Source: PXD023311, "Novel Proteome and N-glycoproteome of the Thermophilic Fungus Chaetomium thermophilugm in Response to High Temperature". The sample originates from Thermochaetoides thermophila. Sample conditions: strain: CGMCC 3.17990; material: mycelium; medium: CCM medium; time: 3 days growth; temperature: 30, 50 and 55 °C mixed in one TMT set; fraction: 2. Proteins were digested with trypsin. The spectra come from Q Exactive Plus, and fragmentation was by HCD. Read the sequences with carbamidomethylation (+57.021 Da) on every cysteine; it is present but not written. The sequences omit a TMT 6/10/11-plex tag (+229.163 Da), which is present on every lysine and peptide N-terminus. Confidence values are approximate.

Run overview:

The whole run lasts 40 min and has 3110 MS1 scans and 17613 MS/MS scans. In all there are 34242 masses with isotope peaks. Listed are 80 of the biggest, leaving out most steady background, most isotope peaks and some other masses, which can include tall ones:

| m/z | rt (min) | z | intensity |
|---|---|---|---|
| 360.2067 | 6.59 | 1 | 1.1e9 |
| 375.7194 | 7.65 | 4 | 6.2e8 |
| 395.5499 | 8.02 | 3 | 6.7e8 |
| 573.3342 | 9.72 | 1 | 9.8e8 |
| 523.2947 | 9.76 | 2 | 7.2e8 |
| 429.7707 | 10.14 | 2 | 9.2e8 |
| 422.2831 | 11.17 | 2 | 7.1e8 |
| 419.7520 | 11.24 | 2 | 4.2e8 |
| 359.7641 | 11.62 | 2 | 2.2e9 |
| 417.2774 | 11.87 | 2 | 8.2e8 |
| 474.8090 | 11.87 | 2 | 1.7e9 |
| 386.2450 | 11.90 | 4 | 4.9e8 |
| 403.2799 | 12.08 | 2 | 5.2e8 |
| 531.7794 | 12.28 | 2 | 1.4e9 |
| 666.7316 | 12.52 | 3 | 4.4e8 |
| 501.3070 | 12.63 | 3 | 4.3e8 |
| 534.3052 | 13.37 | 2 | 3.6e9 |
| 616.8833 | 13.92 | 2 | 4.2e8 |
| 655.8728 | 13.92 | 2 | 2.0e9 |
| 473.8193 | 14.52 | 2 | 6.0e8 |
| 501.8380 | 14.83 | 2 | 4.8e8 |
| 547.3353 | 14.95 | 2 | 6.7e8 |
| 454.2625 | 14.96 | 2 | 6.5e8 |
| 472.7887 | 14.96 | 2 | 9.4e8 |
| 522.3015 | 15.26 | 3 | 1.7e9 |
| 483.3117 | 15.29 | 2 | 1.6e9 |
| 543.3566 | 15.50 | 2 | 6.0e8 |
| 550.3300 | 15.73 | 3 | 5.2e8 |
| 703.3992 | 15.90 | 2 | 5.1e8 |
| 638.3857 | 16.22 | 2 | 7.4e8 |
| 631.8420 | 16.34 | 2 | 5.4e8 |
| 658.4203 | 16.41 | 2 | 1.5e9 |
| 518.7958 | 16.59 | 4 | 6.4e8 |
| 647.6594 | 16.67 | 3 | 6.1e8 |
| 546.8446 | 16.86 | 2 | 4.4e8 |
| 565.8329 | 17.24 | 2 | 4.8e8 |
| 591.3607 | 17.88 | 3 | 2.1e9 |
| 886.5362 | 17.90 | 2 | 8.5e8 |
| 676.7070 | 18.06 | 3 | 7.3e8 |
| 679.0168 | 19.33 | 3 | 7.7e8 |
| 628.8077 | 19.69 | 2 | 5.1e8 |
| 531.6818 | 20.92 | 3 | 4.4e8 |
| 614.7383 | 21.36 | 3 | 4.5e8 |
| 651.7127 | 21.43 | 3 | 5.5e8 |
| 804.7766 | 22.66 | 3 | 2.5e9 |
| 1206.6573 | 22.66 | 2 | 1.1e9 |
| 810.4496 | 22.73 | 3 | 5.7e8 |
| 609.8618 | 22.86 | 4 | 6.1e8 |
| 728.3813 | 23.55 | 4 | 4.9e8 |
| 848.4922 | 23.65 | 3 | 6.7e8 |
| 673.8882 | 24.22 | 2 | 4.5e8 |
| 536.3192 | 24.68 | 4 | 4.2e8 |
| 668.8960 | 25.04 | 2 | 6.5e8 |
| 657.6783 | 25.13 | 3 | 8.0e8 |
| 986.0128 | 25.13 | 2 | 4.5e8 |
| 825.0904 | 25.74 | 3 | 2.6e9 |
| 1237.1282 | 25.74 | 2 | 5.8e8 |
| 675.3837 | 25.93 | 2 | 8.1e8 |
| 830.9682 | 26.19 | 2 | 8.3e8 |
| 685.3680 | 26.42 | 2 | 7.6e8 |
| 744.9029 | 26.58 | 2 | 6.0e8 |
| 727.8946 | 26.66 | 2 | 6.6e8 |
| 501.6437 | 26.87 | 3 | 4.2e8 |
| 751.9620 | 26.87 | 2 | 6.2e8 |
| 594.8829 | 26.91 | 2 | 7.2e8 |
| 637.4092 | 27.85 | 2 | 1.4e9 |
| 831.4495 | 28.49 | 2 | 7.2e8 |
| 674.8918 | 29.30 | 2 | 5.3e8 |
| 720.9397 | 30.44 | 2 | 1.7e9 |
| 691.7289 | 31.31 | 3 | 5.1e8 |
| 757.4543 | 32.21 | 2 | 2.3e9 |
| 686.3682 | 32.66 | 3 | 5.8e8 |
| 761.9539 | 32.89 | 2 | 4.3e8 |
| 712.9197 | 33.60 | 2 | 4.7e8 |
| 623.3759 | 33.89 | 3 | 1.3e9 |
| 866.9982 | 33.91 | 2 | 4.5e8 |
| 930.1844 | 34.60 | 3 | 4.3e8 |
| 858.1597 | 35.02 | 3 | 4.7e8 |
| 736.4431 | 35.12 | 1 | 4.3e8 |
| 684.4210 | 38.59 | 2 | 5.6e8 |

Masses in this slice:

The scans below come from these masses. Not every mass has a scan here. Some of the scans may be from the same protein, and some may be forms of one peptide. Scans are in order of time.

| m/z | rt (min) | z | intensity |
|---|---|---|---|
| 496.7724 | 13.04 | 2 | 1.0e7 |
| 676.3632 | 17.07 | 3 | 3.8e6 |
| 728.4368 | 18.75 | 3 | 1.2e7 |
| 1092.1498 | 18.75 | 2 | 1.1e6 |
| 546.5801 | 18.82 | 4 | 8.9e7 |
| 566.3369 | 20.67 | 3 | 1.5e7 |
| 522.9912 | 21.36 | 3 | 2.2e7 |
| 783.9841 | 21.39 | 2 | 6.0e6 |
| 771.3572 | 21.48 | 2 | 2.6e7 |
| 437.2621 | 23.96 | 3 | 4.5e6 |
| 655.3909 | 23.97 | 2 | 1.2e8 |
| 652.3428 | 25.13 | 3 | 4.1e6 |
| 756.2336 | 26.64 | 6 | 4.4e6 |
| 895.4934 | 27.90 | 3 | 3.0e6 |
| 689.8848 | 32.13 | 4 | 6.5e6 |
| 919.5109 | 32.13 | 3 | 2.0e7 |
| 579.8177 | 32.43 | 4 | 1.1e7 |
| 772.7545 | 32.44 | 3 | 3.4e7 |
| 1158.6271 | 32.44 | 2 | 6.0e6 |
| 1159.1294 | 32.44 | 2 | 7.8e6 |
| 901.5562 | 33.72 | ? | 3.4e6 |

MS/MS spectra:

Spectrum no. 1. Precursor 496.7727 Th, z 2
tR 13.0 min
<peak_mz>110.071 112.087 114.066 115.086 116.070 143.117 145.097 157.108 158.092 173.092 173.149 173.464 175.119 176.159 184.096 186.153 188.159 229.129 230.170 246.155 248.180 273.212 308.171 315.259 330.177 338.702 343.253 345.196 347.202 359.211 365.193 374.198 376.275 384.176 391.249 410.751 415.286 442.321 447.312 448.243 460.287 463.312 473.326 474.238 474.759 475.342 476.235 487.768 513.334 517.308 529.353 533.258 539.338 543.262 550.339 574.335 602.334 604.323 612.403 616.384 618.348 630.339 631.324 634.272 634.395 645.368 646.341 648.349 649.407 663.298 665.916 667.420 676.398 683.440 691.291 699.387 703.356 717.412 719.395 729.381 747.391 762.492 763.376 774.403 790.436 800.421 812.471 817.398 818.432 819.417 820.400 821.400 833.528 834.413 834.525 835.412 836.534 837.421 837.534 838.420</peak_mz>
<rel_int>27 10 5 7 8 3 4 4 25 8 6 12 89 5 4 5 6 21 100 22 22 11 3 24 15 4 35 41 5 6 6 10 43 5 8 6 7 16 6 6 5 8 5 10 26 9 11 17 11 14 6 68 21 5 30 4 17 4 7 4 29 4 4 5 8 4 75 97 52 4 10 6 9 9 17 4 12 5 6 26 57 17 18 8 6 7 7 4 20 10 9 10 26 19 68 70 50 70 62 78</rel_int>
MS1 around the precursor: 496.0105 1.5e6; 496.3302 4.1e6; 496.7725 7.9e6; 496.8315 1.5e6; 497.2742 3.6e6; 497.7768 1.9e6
Assignments:
230.170,whole tag
648.349,y6+
175.119,y1+
646.341,b4+
533.258,b3+
747.391,b5+
345.196,b1+
618.348,a4+
729.381,b5-H2O+
158.092,y1-NH3+
246.155,y2+
229.129,y2-NH3+
818.432,b6+
487.768,p-H2O++
330.177,y3-NH3+
517.308,y5+
476.235,b2+
112.087,immonium R-NH3
800.421,b6-H2O+
719.395,a5+
448.243,a2+
790.436,a6+
347.202,y3+
460.287,y4+
157.108,y1-H2O+
630.339,y6-H2O+
631.324,y6-NH3+
Likeliest peptide: DMGITAR
Confidence in the match: 0.99

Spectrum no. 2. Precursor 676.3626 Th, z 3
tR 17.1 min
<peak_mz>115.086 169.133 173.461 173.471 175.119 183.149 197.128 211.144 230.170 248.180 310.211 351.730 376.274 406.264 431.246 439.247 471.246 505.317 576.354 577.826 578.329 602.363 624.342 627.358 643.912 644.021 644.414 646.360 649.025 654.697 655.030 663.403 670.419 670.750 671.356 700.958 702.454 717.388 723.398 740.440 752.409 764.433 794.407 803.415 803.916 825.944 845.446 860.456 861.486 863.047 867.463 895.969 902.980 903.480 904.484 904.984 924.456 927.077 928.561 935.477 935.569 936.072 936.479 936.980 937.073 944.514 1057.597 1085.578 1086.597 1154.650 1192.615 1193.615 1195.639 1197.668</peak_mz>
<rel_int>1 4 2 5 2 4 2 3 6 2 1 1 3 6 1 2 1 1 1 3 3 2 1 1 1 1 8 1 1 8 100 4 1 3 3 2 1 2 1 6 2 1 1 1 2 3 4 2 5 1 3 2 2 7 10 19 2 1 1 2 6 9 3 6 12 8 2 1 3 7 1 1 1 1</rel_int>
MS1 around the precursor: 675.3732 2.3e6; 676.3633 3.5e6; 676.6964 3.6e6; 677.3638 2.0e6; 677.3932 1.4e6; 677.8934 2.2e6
Assignments:
655.030,p-CH4SO+++
230.170,whole tag
861.486,y6+
1086.597,y8+
825.944,y13++
376.274,y1+
752.409,y12++
924.456,b6-NH3+
471.246,b6++
764.433,y5+
431.246,y6++
576.354,y3+
646.360,y4-NH3+
505.317,y2+
Likeliest peptide: M[Oxidation]FGFGRPQPTSAEK
Confidence in the match: 0.90

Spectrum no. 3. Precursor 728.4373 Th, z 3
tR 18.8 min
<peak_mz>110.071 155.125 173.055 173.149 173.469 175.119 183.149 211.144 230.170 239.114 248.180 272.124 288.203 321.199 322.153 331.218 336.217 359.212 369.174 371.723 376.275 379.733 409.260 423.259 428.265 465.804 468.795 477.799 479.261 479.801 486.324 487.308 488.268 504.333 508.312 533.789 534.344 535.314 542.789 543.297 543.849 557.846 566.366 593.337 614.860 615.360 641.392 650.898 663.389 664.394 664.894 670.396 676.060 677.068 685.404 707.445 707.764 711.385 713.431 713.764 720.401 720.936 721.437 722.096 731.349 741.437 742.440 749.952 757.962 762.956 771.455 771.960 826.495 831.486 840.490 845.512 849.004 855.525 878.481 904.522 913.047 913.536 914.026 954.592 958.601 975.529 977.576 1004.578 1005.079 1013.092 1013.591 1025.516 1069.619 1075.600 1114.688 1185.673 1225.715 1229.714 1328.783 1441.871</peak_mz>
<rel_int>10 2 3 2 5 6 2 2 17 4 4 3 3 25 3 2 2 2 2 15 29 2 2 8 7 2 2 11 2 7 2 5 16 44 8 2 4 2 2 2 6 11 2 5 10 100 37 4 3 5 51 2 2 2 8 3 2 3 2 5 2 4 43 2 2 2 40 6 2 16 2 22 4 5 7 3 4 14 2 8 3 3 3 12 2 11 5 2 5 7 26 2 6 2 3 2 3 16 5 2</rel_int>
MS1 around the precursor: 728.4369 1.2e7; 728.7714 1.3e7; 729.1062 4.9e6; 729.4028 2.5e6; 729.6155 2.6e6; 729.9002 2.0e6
Assignments:
615.360,b7++
664.894,b8++
504.333,y2+
721.437,b9++
742.440,y4+
641.392,y3+
376.275,y1+
321.199,y3++
771.960,b10++
230.170,whole tag
762.956,b10-H2O++
1229.714,b7+
371.723,y4++
855.525,y5+
954.592,y6+
557.846,b6++
477.799,y6++
110.071,immonium H
904.522,b12++
508.312,b5++
423.259,b3++
428.265,y5++
479.801,b4++
840.490,b11++
1069.619,y7+
1328.783,b8+
487.308,y2-NH3+
831.486,b11-H2O++
239.114,internal TH
845.512,b3+
913.047,y12++
1225.715,y9+
1114.688,b6+
272.124,internal GVD
359.212,b1+
535.314,y7++
331.218,a1+
486.324,y2-H2O+
958.601,b4+
468.795,y6-H2O++
1441.871,b9+
Likeliest peptide: EKELGVDVLTHQK
Confidence in the match: 0.99

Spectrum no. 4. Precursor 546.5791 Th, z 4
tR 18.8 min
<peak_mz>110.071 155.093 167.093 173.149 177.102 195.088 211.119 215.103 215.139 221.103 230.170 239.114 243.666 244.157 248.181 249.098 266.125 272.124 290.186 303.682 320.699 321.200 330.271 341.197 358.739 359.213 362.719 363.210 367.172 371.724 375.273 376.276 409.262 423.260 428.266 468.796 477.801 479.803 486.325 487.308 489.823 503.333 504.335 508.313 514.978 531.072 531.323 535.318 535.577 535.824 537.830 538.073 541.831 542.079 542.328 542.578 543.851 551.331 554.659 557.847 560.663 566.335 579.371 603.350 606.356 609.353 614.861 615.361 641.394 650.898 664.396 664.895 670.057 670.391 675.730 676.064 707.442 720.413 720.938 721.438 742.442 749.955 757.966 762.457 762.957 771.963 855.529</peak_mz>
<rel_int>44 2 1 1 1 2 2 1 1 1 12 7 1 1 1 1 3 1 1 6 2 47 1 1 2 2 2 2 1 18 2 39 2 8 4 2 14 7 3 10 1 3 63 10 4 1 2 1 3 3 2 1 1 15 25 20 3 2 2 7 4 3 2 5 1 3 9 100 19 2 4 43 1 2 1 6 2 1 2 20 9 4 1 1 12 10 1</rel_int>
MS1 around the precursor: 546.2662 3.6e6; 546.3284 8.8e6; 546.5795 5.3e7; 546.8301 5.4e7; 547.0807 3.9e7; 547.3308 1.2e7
Same neutral mass as scan 3, in a different charge state and at about the same time. Shared peaks include that scan's y3+, y3++, y4+, y4++, y5+, y5++, y6++ and y7++.
Assignments:
615.361,b7++
504.335,y2+
321.200,y3++
110.071,immonium H
664.895,b8++
376.276,y1+
542.328,p-NH3++++
721.438,b9++
542.578,p-NH3++++ 13C
641.394,y3+
371.724,y4++
542.079,p-H2O++++
477.801,y6++
230.170,whole tag
762.957,b10-H2O++
508.313,b5++
771.963,b10++
487.308,y2-NH3+
742.442,y4+
423.260,b3++
557.847,b6++
239.114,internal TH
479.803,b4++
603.350,b12+++
428.266,y5++
560.663,b11+++
486.325,y2-H2O+
266.125,internal HQ
468.796,y6-H2O++
362.719,y4-H2O++
211.119,internal TH-CO
363.210,y4-NH3++
358.739,b2++
359.213,b1+
367.172,internal THQ
244.157,y2-NH3++
272.124,internal GVD
606.356,b7-H2O++
855.529,y5+
215.103,internal VD
535.318,y7++
215.139,internal LT
221.103,internal TH-H2O
Likeliest peptide: EKELGVDVLTHQK
Confidence in the match: 0.99

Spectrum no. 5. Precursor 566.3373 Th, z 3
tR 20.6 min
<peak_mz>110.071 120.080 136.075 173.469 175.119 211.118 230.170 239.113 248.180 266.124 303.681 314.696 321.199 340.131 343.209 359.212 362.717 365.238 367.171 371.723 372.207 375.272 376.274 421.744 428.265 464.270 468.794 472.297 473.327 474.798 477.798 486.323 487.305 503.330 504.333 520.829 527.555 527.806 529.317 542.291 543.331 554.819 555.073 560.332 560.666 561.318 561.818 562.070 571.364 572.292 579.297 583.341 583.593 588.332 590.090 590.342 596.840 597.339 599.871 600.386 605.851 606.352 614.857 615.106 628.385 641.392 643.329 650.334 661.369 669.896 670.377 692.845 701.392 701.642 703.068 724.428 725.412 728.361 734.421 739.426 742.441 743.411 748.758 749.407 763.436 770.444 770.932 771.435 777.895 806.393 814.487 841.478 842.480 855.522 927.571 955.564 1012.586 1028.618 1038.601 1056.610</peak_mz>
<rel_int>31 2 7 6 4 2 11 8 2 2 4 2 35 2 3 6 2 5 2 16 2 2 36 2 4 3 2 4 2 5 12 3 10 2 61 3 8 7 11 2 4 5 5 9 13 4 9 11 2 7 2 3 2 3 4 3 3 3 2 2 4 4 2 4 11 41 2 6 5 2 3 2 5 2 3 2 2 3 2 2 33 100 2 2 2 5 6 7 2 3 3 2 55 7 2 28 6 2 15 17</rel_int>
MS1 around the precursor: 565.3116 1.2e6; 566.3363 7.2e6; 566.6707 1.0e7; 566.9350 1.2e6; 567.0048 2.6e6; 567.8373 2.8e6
Compared with scan 4, this peptide measures about 486.30 Da lighter. Shared peaks include that scan's y2+, y3+, y3++, y4+, y4++, y5+, y5++ and y6++.
Assignments:
743.411,b5+
504.333,y2+
842.480,b6+
641.392,y3+
376.274,y1+
321.199,y3++
742.441,y4+
110.071,immonium H
955.564,b7+
1056.610,b8+
371.723,y4++
1038.601,b8-H2O+
560.666,p-NH3+++
477.798,y6++
230.170,whole tag
529.317,b3+
628.385,b4+
487.305,y2-NH3+
560.332,p-H2O+++
239.113,internal TH
855.522,y5+
359.212,b1+
661.369,b10++
472.297,b2+
428.265,y5++
486.323,y2-H2O+
597.339,b9++
588.332,b9-H2O++
814.487,a6+
266.124,internal HQ
367.171,internal THQ
468.794,y6-H2O++
724.428,y4-H2O+
600.386,a4+
1028.618,a8+
211.118,internal TH-CO
927.571,a7+
669.896,y10++
362.717,y4-H2O++
Likeliest peptide: ELGVDVLTHQK
Confidence in the match: 0.99

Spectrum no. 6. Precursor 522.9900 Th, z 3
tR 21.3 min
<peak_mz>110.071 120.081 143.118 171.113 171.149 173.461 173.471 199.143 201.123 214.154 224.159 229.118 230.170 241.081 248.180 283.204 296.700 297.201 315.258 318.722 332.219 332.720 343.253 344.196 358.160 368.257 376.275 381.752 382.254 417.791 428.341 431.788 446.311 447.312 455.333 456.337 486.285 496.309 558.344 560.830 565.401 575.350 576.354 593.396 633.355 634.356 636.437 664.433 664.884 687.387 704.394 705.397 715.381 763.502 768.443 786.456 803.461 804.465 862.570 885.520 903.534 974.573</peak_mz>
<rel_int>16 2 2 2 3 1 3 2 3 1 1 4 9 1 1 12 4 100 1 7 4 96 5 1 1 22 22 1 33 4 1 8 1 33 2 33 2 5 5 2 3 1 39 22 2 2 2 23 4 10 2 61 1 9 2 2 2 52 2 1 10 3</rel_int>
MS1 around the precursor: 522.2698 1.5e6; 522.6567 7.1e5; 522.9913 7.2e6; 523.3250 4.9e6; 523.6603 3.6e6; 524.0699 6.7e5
Assignments:
297.201,b3++
332.720,b4++
705.397,y4+
804.465,y5+
576.354,y3+
447.312,y2+
382.254,b5++
456.337,b2+
664.433,b4+
593.396,b3+
376.275,y1+
110.071,immonium H
687.387,y4-H2O+
903.534,y6+
763.502,b5+
230.170,whole tag
431.788,b6++
496.309,b7++
343.253,b1+
558.344,y3-H2O+
229.118,internal VE
565.401,a3+
171.149,internal VV-CO
974.573,y7+
201.123,internal VE-CO
862.570,b6+
560.830,b8++
143.118,internal AV-CO
171.113,internal AV
786.456,y5-H2O+
636.437,a4+
199.143,internal VV
428.341,a2+
885.520,y6-H2O+
358.160,internal VEE
224.159,y2++
315.258,a1+
344.196,y4-H2O++
Likeliest peptide: LLHAVVEEAK
Confidence in the match: 0.99

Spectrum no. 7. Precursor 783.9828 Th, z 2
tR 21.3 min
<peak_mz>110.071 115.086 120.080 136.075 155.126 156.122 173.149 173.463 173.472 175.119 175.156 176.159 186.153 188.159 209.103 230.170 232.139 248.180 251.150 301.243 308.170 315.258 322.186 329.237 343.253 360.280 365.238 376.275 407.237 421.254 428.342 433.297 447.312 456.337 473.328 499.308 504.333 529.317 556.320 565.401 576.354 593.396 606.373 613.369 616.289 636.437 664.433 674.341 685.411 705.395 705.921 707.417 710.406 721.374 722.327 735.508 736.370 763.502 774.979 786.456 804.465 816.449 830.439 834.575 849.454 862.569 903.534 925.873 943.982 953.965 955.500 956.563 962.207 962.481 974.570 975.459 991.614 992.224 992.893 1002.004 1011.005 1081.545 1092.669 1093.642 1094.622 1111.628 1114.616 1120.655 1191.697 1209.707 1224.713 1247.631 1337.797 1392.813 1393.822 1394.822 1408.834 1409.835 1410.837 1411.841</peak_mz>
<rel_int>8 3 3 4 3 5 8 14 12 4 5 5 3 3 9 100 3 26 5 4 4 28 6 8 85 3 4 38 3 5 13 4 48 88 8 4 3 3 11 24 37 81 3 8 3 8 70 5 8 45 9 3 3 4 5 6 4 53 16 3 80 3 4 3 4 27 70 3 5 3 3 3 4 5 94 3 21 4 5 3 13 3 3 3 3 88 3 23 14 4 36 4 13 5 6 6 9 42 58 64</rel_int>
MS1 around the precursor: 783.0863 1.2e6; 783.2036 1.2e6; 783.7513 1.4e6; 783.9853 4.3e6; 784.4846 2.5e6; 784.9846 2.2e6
Same neutral mass as scan 6, in a different charge state and at about the same time. The peaks in common include that scan's b6+, y1+, y2+, y3+, y4+, y5+, y6+ and y7+.
Assignments:
230.170,whole tag
974.570,y7+
1111.628,y8+
456.337,b2+
343.253,b1+
593.396,b3+
804.465,y5+
903.534,y6+
664.433,b4+
763.502,b5+
447.312,y2+
705.395,y4+
376.275,y1+
576.354,y3+
1224.713,y9+
315.258,a1+
862.569,b6+
565.401,a3+
1120.655,b8+
991.614,b7+
774.979,p-H2O++
1191.697,b9+
428.342,a2+
556.320,y8++
209.103,internal HA
110.071,immonium H
636.437,a4+
735.508,a5+
322.186,internal LHA
251.150,internal LH
421.254,internal LHAV
308.170,internal HAV
786.456,y5-H2O+
407.237,internal HAVV
834.575,a6+
956.563,y7-H2O+
Likeliest peptide: LLHAVVEEAK
Confidence in the match: 0.99

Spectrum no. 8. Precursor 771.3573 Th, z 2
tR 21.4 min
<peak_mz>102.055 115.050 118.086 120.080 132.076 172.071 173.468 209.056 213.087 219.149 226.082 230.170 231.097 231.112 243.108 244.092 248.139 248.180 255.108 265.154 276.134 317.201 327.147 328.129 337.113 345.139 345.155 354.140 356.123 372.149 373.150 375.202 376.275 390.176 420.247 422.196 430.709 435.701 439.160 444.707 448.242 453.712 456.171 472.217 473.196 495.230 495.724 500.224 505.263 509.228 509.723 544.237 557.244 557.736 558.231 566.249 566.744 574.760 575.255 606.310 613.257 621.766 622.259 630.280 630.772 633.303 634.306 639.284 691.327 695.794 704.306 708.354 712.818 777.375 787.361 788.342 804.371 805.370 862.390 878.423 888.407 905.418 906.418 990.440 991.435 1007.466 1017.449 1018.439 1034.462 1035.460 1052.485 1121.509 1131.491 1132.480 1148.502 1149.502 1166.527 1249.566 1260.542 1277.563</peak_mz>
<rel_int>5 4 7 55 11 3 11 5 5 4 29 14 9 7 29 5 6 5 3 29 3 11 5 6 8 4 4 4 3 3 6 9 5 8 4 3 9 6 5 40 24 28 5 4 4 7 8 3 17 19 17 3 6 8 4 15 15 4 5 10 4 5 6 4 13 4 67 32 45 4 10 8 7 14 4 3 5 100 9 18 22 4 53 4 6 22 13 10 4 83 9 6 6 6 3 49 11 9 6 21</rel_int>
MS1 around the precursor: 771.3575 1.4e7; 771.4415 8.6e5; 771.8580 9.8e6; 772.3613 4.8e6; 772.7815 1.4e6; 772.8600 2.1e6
Assignments:
805.370,b6+
1035.460,b8+
634.306,b4+
120.080,immonium F
906.418,b7+
1149.502,b9+
691.327,b5+
265.154,y2+
226.082,internal EN-H2O
243.108,internal NQ
448.242,b2+
888.407,b7-H2O+
1007.466,a8+
1277.563,b10+
878.423,a7+
505.263,b3+
777.375,a6+
230.170,whole tag
1017.449,b8-H2O+
317.201,b1+
1018.439,b8-NH3+
606.310,a4+
375.202,y3-H2O+
1249.566,a10+
231.097,internal TE
390.176,internal NQF
118.086,y1+
1121.509,a9+
1132.480,b9-NH3+
248.139,internal QF-CO
1260.542,b10-NH3+
1131.491,b9-H2O+
213.087,internal TE-H2O
102.055,immonium E
244.092,internal EN
473.196,internal TENQ
787.361,b6-H2O+
420.247,a2+
354.140,internal ENQ-H2O
345.139,internal NTE
372.149,internal ENQ
788.342,b6-NH3+
172.071,internal GN
276.134,internal QF
Likeliest peptide: SMGEGNTENQFV
Confidence in the match: 0.99

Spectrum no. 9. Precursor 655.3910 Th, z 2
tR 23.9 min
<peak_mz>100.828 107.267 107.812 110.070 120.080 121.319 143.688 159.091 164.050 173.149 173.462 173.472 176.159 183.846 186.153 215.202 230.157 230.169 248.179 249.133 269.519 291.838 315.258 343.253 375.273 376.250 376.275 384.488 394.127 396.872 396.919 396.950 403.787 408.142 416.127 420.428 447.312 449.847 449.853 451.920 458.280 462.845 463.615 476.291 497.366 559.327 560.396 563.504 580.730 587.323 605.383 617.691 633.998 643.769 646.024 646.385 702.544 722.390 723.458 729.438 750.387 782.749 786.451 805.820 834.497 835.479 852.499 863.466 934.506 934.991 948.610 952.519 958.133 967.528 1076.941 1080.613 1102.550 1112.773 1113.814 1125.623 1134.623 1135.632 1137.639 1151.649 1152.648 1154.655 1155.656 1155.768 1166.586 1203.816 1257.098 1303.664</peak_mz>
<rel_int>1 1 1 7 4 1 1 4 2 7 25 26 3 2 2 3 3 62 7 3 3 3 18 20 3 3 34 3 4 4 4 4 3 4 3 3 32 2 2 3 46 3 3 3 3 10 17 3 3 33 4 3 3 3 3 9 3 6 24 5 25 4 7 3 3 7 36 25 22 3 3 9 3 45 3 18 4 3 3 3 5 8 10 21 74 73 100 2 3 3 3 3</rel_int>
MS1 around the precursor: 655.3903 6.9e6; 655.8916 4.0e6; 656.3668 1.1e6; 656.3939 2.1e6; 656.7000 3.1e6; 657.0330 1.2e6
Assignments:
230.169,whole tag
458.280,b2+
967.528,y6+
852.499,y5+
376.275,y1+
587.323,b3+
447.312,y2+
750.387,b4+
863.466,b5+
723.458,y4+
934.506,b6+
343.253,b1+
315.258,a1+
560.396,y3+
559.327,a3+
646.385,p-H2O++
835.479,y5-NH3+
722.390,a4+
408.142,internal DEY
834.497,y5-H2O+
Likeliest peptide: IDEYLAK
Confidence in the match: 0.99

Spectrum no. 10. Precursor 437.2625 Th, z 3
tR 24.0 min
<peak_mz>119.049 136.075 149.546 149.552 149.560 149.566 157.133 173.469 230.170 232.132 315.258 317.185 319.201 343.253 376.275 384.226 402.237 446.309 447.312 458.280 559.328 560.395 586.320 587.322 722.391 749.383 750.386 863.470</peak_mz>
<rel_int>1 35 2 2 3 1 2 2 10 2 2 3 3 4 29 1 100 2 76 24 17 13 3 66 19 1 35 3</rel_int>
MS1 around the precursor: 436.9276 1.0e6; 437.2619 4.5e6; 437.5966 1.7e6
The same neutral mass as scan 9, in a different charge state and at about the same time. Recurring here: scan 9's b1+, b2+, b3+, b4+, b5+, y1+, y2+ and y3+.
Assignments:
447.312,y2+
587.322,b3+
136.075,immonium Y
750.386,b4+
376.275,y1+
458.280,b2+
722.391,a4+
559.328,a3+
560.395,y3+
230.170,whole tag
343.253,b1+
863.470,b5+
315.258,a1+
Likeliest peptide: IDEYLAK
Confidence in the match: 0.99

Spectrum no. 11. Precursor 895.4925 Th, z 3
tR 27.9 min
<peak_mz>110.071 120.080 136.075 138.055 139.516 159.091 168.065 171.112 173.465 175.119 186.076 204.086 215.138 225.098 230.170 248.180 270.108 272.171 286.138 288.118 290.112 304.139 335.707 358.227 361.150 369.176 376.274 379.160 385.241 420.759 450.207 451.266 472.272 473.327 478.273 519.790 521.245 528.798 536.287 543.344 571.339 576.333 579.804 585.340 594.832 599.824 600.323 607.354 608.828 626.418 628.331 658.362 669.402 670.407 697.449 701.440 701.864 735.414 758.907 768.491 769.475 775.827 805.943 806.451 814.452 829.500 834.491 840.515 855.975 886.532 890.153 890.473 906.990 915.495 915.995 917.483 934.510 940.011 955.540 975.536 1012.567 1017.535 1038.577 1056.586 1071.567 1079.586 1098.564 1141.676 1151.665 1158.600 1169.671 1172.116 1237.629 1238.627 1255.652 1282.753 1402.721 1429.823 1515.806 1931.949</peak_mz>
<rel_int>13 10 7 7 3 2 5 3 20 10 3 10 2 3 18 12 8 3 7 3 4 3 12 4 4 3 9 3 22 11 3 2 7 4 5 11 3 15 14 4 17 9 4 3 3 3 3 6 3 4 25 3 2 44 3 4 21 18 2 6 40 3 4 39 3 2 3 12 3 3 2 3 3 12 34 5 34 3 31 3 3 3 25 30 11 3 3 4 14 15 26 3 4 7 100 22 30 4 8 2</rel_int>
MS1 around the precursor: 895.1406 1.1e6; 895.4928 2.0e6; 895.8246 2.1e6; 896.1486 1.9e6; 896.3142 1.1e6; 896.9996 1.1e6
Assignments:
1255.652,y12+
670.407,b4+
769.475,b5+
806.451,y8+
934.510,y9+
955.540,b7+
1056.586,b8+
1402.721,y13+
1169.671,b9+
1038.577,b8-H2O+
628.331,y12++
1282.753,b10+
701.864,y13++
230.170,whole tag
735.414,y7+
571.339,b3+
1158.600,y11+
536.287,y10++
1151.665,b9-H2O+
110.071,immonium H
840.515,b6+
1071.567,y10+
175.119,y1+
120.080,immonium F
1515.806,y14+
270.108,internal ADT-H2O
1238.627,y12-NH3+
472.272,b2+
286.138,internal VAD
136.075,immonium Y
607.354,y5+
917.483,y9-NH3+
1429.823,b11+
579.804,y11++
358.227,b1+
1141.676,a9+
543.344,a3+
805.943,y15-H2O++
288.118,internal ADT
521.245,internal PSHQA
225.098,internal SH
450.207,internal PSHQ
940.011,b15++
975.536,b16++
171.112,internal VA
451.266,y3+
215.138,internal TL
Likeliest peptide: QNVVVADTLIFPSHQAGAGVLYR
Confidence in the match: 0.99

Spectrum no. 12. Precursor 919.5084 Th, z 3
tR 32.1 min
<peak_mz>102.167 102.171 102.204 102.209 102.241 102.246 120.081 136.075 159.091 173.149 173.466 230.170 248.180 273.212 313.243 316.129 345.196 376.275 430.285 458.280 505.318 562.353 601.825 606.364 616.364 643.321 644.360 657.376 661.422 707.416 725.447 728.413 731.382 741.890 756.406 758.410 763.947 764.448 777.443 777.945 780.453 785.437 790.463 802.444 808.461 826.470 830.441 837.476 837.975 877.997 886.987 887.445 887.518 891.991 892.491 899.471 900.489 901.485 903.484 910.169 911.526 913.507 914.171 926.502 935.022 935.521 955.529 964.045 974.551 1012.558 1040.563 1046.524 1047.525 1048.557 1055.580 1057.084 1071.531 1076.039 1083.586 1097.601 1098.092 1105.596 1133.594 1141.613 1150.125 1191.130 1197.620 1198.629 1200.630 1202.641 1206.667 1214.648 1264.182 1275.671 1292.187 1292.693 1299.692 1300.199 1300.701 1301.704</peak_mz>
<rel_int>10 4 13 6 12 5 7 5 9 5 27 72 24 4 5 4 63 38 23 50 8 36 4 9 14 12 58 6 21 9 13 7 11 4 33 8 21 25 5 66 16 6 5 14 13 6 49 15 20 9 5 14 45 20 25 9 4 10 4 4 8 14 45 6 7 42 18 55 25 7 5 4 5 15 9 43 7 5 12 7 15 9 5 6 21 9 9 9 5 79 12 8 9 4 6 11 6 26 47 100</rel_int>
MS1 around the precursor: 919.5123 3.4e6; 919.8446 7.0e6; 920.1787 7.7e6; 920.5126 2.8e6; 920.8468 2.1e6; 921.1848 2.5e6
Assignments:
1202.641,y8+
230.170,whole tag
777.945,b9++
345.196,b1+
644.360,b3+
964.045,y13++
458.280,b2+
830.441,b4+
887.518,y5+
1057.084,y14++
376.275,y1+
562.353,y2+
892.491,b11++ 13C
974.551,y6+
430.285,a2+
661.422,y3+
1150.125,y15++
837.975,y10++ 13C
891.991,b11++
955.529,y13-NH3++
780.453,y9++
1048.557,b14++
1098.092,b15++
837.476,y10++
616.364,a3+
802.444,a4+
913.507,p-H2O+++
1083.586,b7+
1206.667,y16++
1198.629,b8+ 13C
877.997,y11-H2O++
159.091,immonium W
1105.596,y7+
1197.620,b8+
1055.580,a7+
1191.130,b16++
926.502,b12-H2O++
826.470,b10++
1141.613,y15-NH3++
790.463,y4+
601.825,y8++
Likeliest peptide: DIWWGPVNKPMSPEVWK
Confidence in the match: 0.99

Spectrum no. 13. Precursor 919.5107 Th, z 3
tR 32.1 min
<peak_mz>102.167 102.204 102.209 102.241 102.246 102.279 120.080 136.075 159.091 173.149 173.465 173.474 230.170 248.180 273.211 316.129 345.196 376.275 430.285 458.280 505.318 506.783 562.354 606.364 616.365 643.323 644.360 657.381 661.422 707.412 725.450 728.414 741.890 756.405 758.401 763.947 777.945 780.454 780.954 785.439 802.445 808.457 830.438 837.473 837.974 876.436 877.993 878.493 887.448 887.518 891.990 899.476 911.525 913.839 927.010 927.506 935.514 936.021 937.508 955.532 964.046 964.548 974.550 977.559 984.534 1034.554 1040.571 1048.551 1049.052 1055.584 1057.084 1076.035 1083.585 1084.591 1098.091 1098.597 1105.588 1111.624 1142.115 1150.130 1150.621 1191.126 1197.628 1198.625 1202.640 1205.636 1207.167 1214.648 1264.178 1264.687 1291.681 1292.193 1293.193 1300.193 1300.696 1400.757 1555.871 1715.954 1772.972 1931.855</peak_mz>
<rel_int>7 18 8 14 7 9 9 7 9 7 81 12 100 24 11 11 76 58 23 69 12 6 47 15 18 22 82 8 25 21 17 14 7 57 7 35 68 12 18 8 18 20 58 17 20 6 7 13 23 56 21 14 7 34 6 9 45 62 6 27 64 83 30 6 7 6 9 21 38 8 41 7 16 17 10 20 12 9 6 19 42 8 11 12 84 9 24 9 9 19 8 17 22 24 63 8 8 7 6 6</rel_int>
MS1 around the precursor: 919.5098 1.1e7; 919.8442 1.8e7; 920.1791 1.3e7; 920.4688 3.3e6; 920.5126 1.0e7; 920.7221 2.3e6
The same precursor as scan 12 and at about the same time. The peaks in common include that scan's y6+, y7+, y8+, y9++, y10++, y13++, y14++ and y15++.
Assignments:
230.170,whole tag
1202.640,y8+
964.548,y13++ 13C
644.360,b3+
345.196,b1+
458.280,b2+
777.945,b9++
964.046,y13++
936.021,b12++ 13C
830.438,b4+
376.275,y1+
887.518,y5+
562.354,y2+
935.514,b12++
1057.084,y14++
1049.052,b14++ 13C
913.839,p-NH3+++
974.550,y6+
955.532,y13-NH3++
661.422,y3+
430.285,a2+
1048.551,b14++
891.990,b11++
1098.597,b15++ 13C
837.974,y10++ 13C
1150.130,y15++
616.365,a3+
802.445,a4+
780.954,y9++ 13C
1084.591,b7+ 13C
837.473,y10++
1083.585,b7+
878.493,y11-NH3++
1105.588,y7+
1198.625,b8+ 13C
780.454,y9++
316.129,internal PMS
1197.628,b8+
1098.091,b15++
159.091,immonium W
1191.126,b16++
1055.584,a7+
Likeliest peptide: DIWWGPVNKPMSPEVWK
Confidence in the match: 0.99

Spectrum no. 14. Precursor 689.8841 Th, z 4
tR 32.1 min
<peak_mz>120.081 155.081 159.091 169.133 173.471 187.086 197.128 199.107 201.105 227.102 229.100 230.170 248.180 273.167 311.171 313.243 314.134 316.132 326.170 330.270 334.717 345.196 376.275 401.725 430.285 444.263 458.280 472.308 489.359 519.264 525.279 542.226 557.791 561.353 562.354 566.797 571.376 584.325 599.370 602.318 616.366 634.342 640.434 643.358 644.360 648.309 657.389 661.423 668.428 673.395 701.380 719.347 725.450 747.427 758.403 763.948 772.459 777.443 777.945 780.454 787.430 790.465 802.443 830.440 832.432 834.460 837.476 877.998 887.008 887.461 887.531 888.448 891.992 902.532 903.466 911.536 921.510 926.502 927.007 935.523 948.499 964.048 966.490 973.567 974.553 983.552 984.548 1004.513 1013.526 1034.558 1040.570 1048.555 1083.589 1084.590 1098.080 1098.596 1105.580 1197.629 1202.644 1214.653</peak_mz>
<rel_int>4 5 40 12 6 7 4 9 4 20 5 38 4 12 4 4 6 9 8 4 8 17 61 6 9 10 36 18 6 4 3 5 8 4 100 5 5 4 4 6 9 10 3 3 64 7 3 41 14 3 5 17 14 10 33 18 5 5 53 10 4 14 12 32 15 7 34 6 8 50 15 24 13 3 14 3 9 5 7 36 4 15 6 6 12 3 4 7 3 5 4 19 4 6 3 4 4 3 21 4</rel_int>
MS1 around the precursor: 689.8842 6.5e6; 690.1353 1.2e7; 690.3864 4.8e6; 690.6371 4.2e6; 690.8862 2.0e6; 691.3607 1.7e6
Same neutral mass as scan 13, in a different charge state and at about the same time. Recurring here: that scan's y1+, y2+, y3+, y6+, y8+, y9++, y10++ and y13++.
Assignments:
562.354,y2+
644.360,b3+
376.275,y1+
777.945,b9++
887.461,b5+
661.423,y3+
159.091,immonium W
230.170,whole tag
458.280,b2+
837.476,y10++
830.440,b4+
1202.644,y8+
227.102,internal PE
1048.555,b14++
472.308,internal NK
345.196,b1+
964.048,y13++
668.428,internal PVNK
790.465,y4+
891.992,b11++
974.553,y6+
169.133,internal PV-CO
802.443,a4+
273.167,y2-NH3++
780.454,y9++
444.263,y5++
430.285,a2+
616.366,a3+
316.132,internal PMS
199.107,internal PE-CO
887.008,y11++
326.170,internal PEV
927.007,b12-H2O++ 13C
877.998,y11-H2O++
314.134,internal SPE
229.100,internal PM
155.081,internal GP
571.376,internal VNK
542.226,internal PMSPE
772.459,y4-H2O+
926.502,b12-H2O++
311.171,internal PVN
201.105,internal PM-CO
1083.589,b7+
197.128,internal PV
1197.629,b8+
1098.080,b15++
673.395,internal KPMS
Likeliest peptide: DIWWGPVNKPMSPEVWK
Confidence in the match: 0.99

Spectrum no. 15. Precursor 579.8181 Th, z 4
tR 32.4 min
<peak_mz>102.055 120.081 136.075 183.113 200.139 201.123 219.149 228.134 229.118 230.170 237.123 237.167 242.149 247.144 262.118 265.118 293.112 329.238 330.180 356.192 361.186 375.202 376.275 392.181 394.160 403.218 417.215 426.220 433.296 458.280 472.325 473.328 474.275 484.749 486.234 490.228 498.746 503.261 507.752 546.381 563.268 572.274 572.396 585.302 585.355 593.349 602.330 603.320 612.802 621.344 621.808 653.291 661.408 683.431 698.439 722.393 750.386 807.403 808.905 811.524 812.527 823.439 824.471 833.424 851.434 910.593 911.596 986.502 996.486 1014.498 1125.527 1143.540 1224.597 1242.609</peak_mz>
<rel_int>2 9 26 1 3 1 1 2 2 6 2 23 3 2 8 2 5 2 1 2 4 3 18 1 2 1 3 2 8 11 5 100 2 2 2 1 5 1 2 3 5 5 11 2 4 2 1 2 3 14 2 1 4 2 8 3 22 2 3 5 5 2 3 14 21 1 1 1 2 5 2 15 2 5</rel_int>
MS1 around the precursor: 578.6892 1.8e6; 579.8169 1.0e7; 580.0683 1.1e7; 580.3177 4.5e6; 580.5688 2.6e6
Assignments:
473.328,y2+
136.075,immonium Y
237.167,y2++
750.386,b4+
851.434,b5+
376.275,y1+
1143.540,b7+
833.424,b5-H2O+
621.344,b3+
458.280,b2+
572.396,y3+
120.081,immonium F
262.118,internal FN
230.170,whole tag
1242.609,b8+
1014.498,b6+
293.112,internal EY
361.186,internal VFN
375.202,internal FNL
200.139,internal NL-CO
242.149,internal LQ
722.393,a4+
329.238,b1+
1125.527,b7-H2O+
228.134,internal NL
394.160,internal YET
265.118,internal TY
102.055,immonium E
237.123,internal TY-CO
356.192,internal NLQ
593.349,a3+
1224.597,b8-H2O+
229.118,internal EV
996.486,b6-H2O+
247.144,internal VF
823.439,a5+
683.431,y4-NH3+
503.261,internal FNLQ
392.181,internal YEV
490.228,internal EVFN
201.123,internal EV-CO
219.149,internal VF-CO
986.502,a6+
Likeliest peptide: VEYETYEVFNLQVPK
Confidence in the match: 0.99

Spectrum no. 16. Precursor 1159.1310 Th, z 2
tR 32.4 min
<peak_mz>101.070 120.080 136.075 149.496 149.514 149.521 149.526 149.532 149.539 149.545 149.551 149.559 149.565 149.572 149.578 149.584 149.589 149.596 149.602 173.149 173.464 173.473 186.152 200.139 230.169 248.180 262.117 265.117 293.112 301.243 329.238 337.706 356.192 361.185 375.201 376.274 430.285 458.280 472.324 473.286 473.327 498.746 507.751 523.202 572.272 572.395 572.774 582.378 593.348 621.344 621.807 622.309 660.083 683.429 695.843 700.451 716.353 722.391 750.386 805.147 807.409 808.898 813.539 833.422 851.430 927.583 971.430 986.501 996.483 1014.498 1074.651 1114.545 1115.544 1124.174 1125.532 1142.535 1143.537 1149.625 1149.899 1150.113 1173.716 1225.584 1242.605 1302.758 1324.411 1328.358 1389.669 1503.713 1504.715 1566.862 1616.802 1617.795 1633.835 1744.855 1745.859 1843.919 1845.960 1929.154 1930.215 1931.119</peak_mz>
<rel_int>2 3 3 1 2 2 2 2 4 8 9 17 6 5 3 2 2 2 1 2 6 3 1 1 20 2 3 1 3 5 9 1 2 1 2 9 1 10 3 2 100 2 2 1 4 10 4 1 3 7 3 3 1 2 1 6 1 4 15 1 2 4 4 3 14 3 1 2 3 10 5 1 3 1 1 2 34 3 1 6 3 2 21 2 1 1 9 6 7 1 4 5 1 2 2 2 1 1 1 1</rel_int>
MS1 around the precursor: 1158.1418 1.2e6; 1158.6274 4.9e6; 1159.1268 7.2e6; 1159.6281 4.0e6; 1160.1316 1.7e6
Assignments:
473.327,y2+
1143.537,b7+
1242.605,b8+
230.169,whole tag
750.386,b4+
851.430,b5+
458.280,b2+
572.395,y3+
1014.498,b6+
1389.669,b9+
376.274,y1+
329.238,b1+
621.344,b3+
1504.715,b10+ 13C
700.451,y4+
1503.713,b10+
1150.113,p-NH3++
301.243,a1+
1074.651,y7+
1617.795,b11+ 13C
1616.802,b11+
813.539,y5+
722.391,a4+
1173.716,y8+
593.348,a3+
120.080,immonium F
1115.544,a7+
136.075,immonium Y
293.112,internal EY
996.483,b6-H2O+
833.422,b5-H2O+
1149.625,p-H2O++
262.117,internal FN
927.583,y6+
1843.919,b13+
1302.758,y9+
1745.859,b12+ 13C
375.201,internal FNL
683.429,y4-NH3+
1744.855,b12+
986.501,a6+
356.192,internal NLQ
101.070,immonium Q
1125.532,b7-H2O+
361.185,internal VFN
1566.862,y11+
430.285,a2+
265.117,internal TY
523.202,internal EYET
Likeliest peptide: VEYETYEVFNLQVPK as its M+1 isotope
Confidence in the match: 0.99

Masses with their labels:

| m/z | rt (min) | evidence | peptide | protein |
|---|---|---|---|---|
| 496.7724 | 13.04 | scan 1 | DMGITAR | Isocitrate lyase (G0S0P9) |
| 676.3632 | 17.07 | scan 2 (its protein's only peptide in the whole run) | M[Oxidation]FGFGRPQPTSAEK | Mitochondrial import inner membrane translocase subunit (G0SHW2) (rests on one peptide) |
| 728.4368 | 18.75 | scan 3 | EKELGVDVLTHQK | Isocitrate lyase (G0S0P9) |
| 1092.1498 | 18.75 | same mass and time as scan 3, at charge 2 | EKELGVDVLTHQK | Isocitrate lyase (G0S0P9) |
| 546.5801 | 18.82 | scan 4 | EKELGVDVLTHQK | Isocitrate lyase (G0S0P9) |
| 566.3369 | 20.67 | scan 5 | ELGVDVLTHQK | Isocitrate lyase (G0S0P9) |
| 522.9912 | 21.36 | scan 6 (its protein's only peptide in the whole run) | LLHAVVEEAK | Putative dihydroorotate protein (G0S7X5) (rests on one peptide) |
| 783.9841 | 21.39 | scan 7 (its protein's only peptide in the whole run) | LLHAVVEEAK | Putative dihydroorotate protein (G0S7X5) (rests on one peptide) |
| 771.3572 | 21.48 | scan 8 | SMGEGNTENQFV | Isocitrate lyase (G0S0P9) |
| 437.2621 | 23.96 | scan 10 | IDEYLAK | Isocitrate lyase (G0S0P9) |
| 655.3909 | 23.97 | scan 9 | IDEYLAK | Isocitrate lyase (G0S0P9) |
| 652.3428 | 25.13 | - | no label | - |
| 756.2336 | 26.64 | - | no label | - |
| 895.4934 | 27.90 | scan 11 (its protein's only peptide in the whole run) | QNVVVADTLIFPSHQAGAGVLYR | Major facilitator superfamily (MFS) profile domain-containing protein (G0S5W4) (rests on one peptide) |
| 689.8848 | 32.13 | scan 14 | DIWWGPVNKPMSPEVWK | Phosphoenolpyruvate carboxykinase (ATP) (G0S935) |
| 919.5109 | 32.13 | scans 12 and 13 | DIWWGPVNKPMSPEVWK | Phosphoenolpyruvate carboxykinase (ATP) (G0S935) |
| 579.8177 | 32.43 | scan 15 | VEYETYEVFNLQVPK | Phosphoenolpyruvate carboxykinase (ATP) (G0S935) |
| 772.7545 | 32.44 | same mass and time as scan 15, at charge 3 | VEYETYEVFNLQVPK | Phosphoenolpyruvate carboxykinase (ATP) (G0S935) |
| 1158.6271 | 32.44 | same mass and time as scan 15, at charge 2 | VEYETYEVFNLQVPK | Phosphoenolpyruvate carboxykinase (ATP) (G0S935) |
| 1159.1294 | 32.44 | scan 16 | VEYETYEVFNLQVPK as its M+1 isotope | Phosphoenolpyruvate carboxykinase (ATP) (G0S935) |
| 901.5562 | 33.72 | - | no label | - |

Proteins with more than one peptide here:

- Scans 1, 3, 4, 5, 8, 9 and 10: 5 peptides of Isocitrate lyase (CTHT_0010800, G0S0P9, Chaetomium thermophilum). These scans cover residues 352-358, 364-370, 520-532 and 555-566 of its 566 residues.
- Scans 12, 13, 14, 15 and 16: 2 peptides of Phosphoenolpyruvate carboxykinase (ATP) (CTHT_0044390, G0S935, Chaetomium thermophilum). These scans cover residues 134-150 and 524-538 of its 594 residues.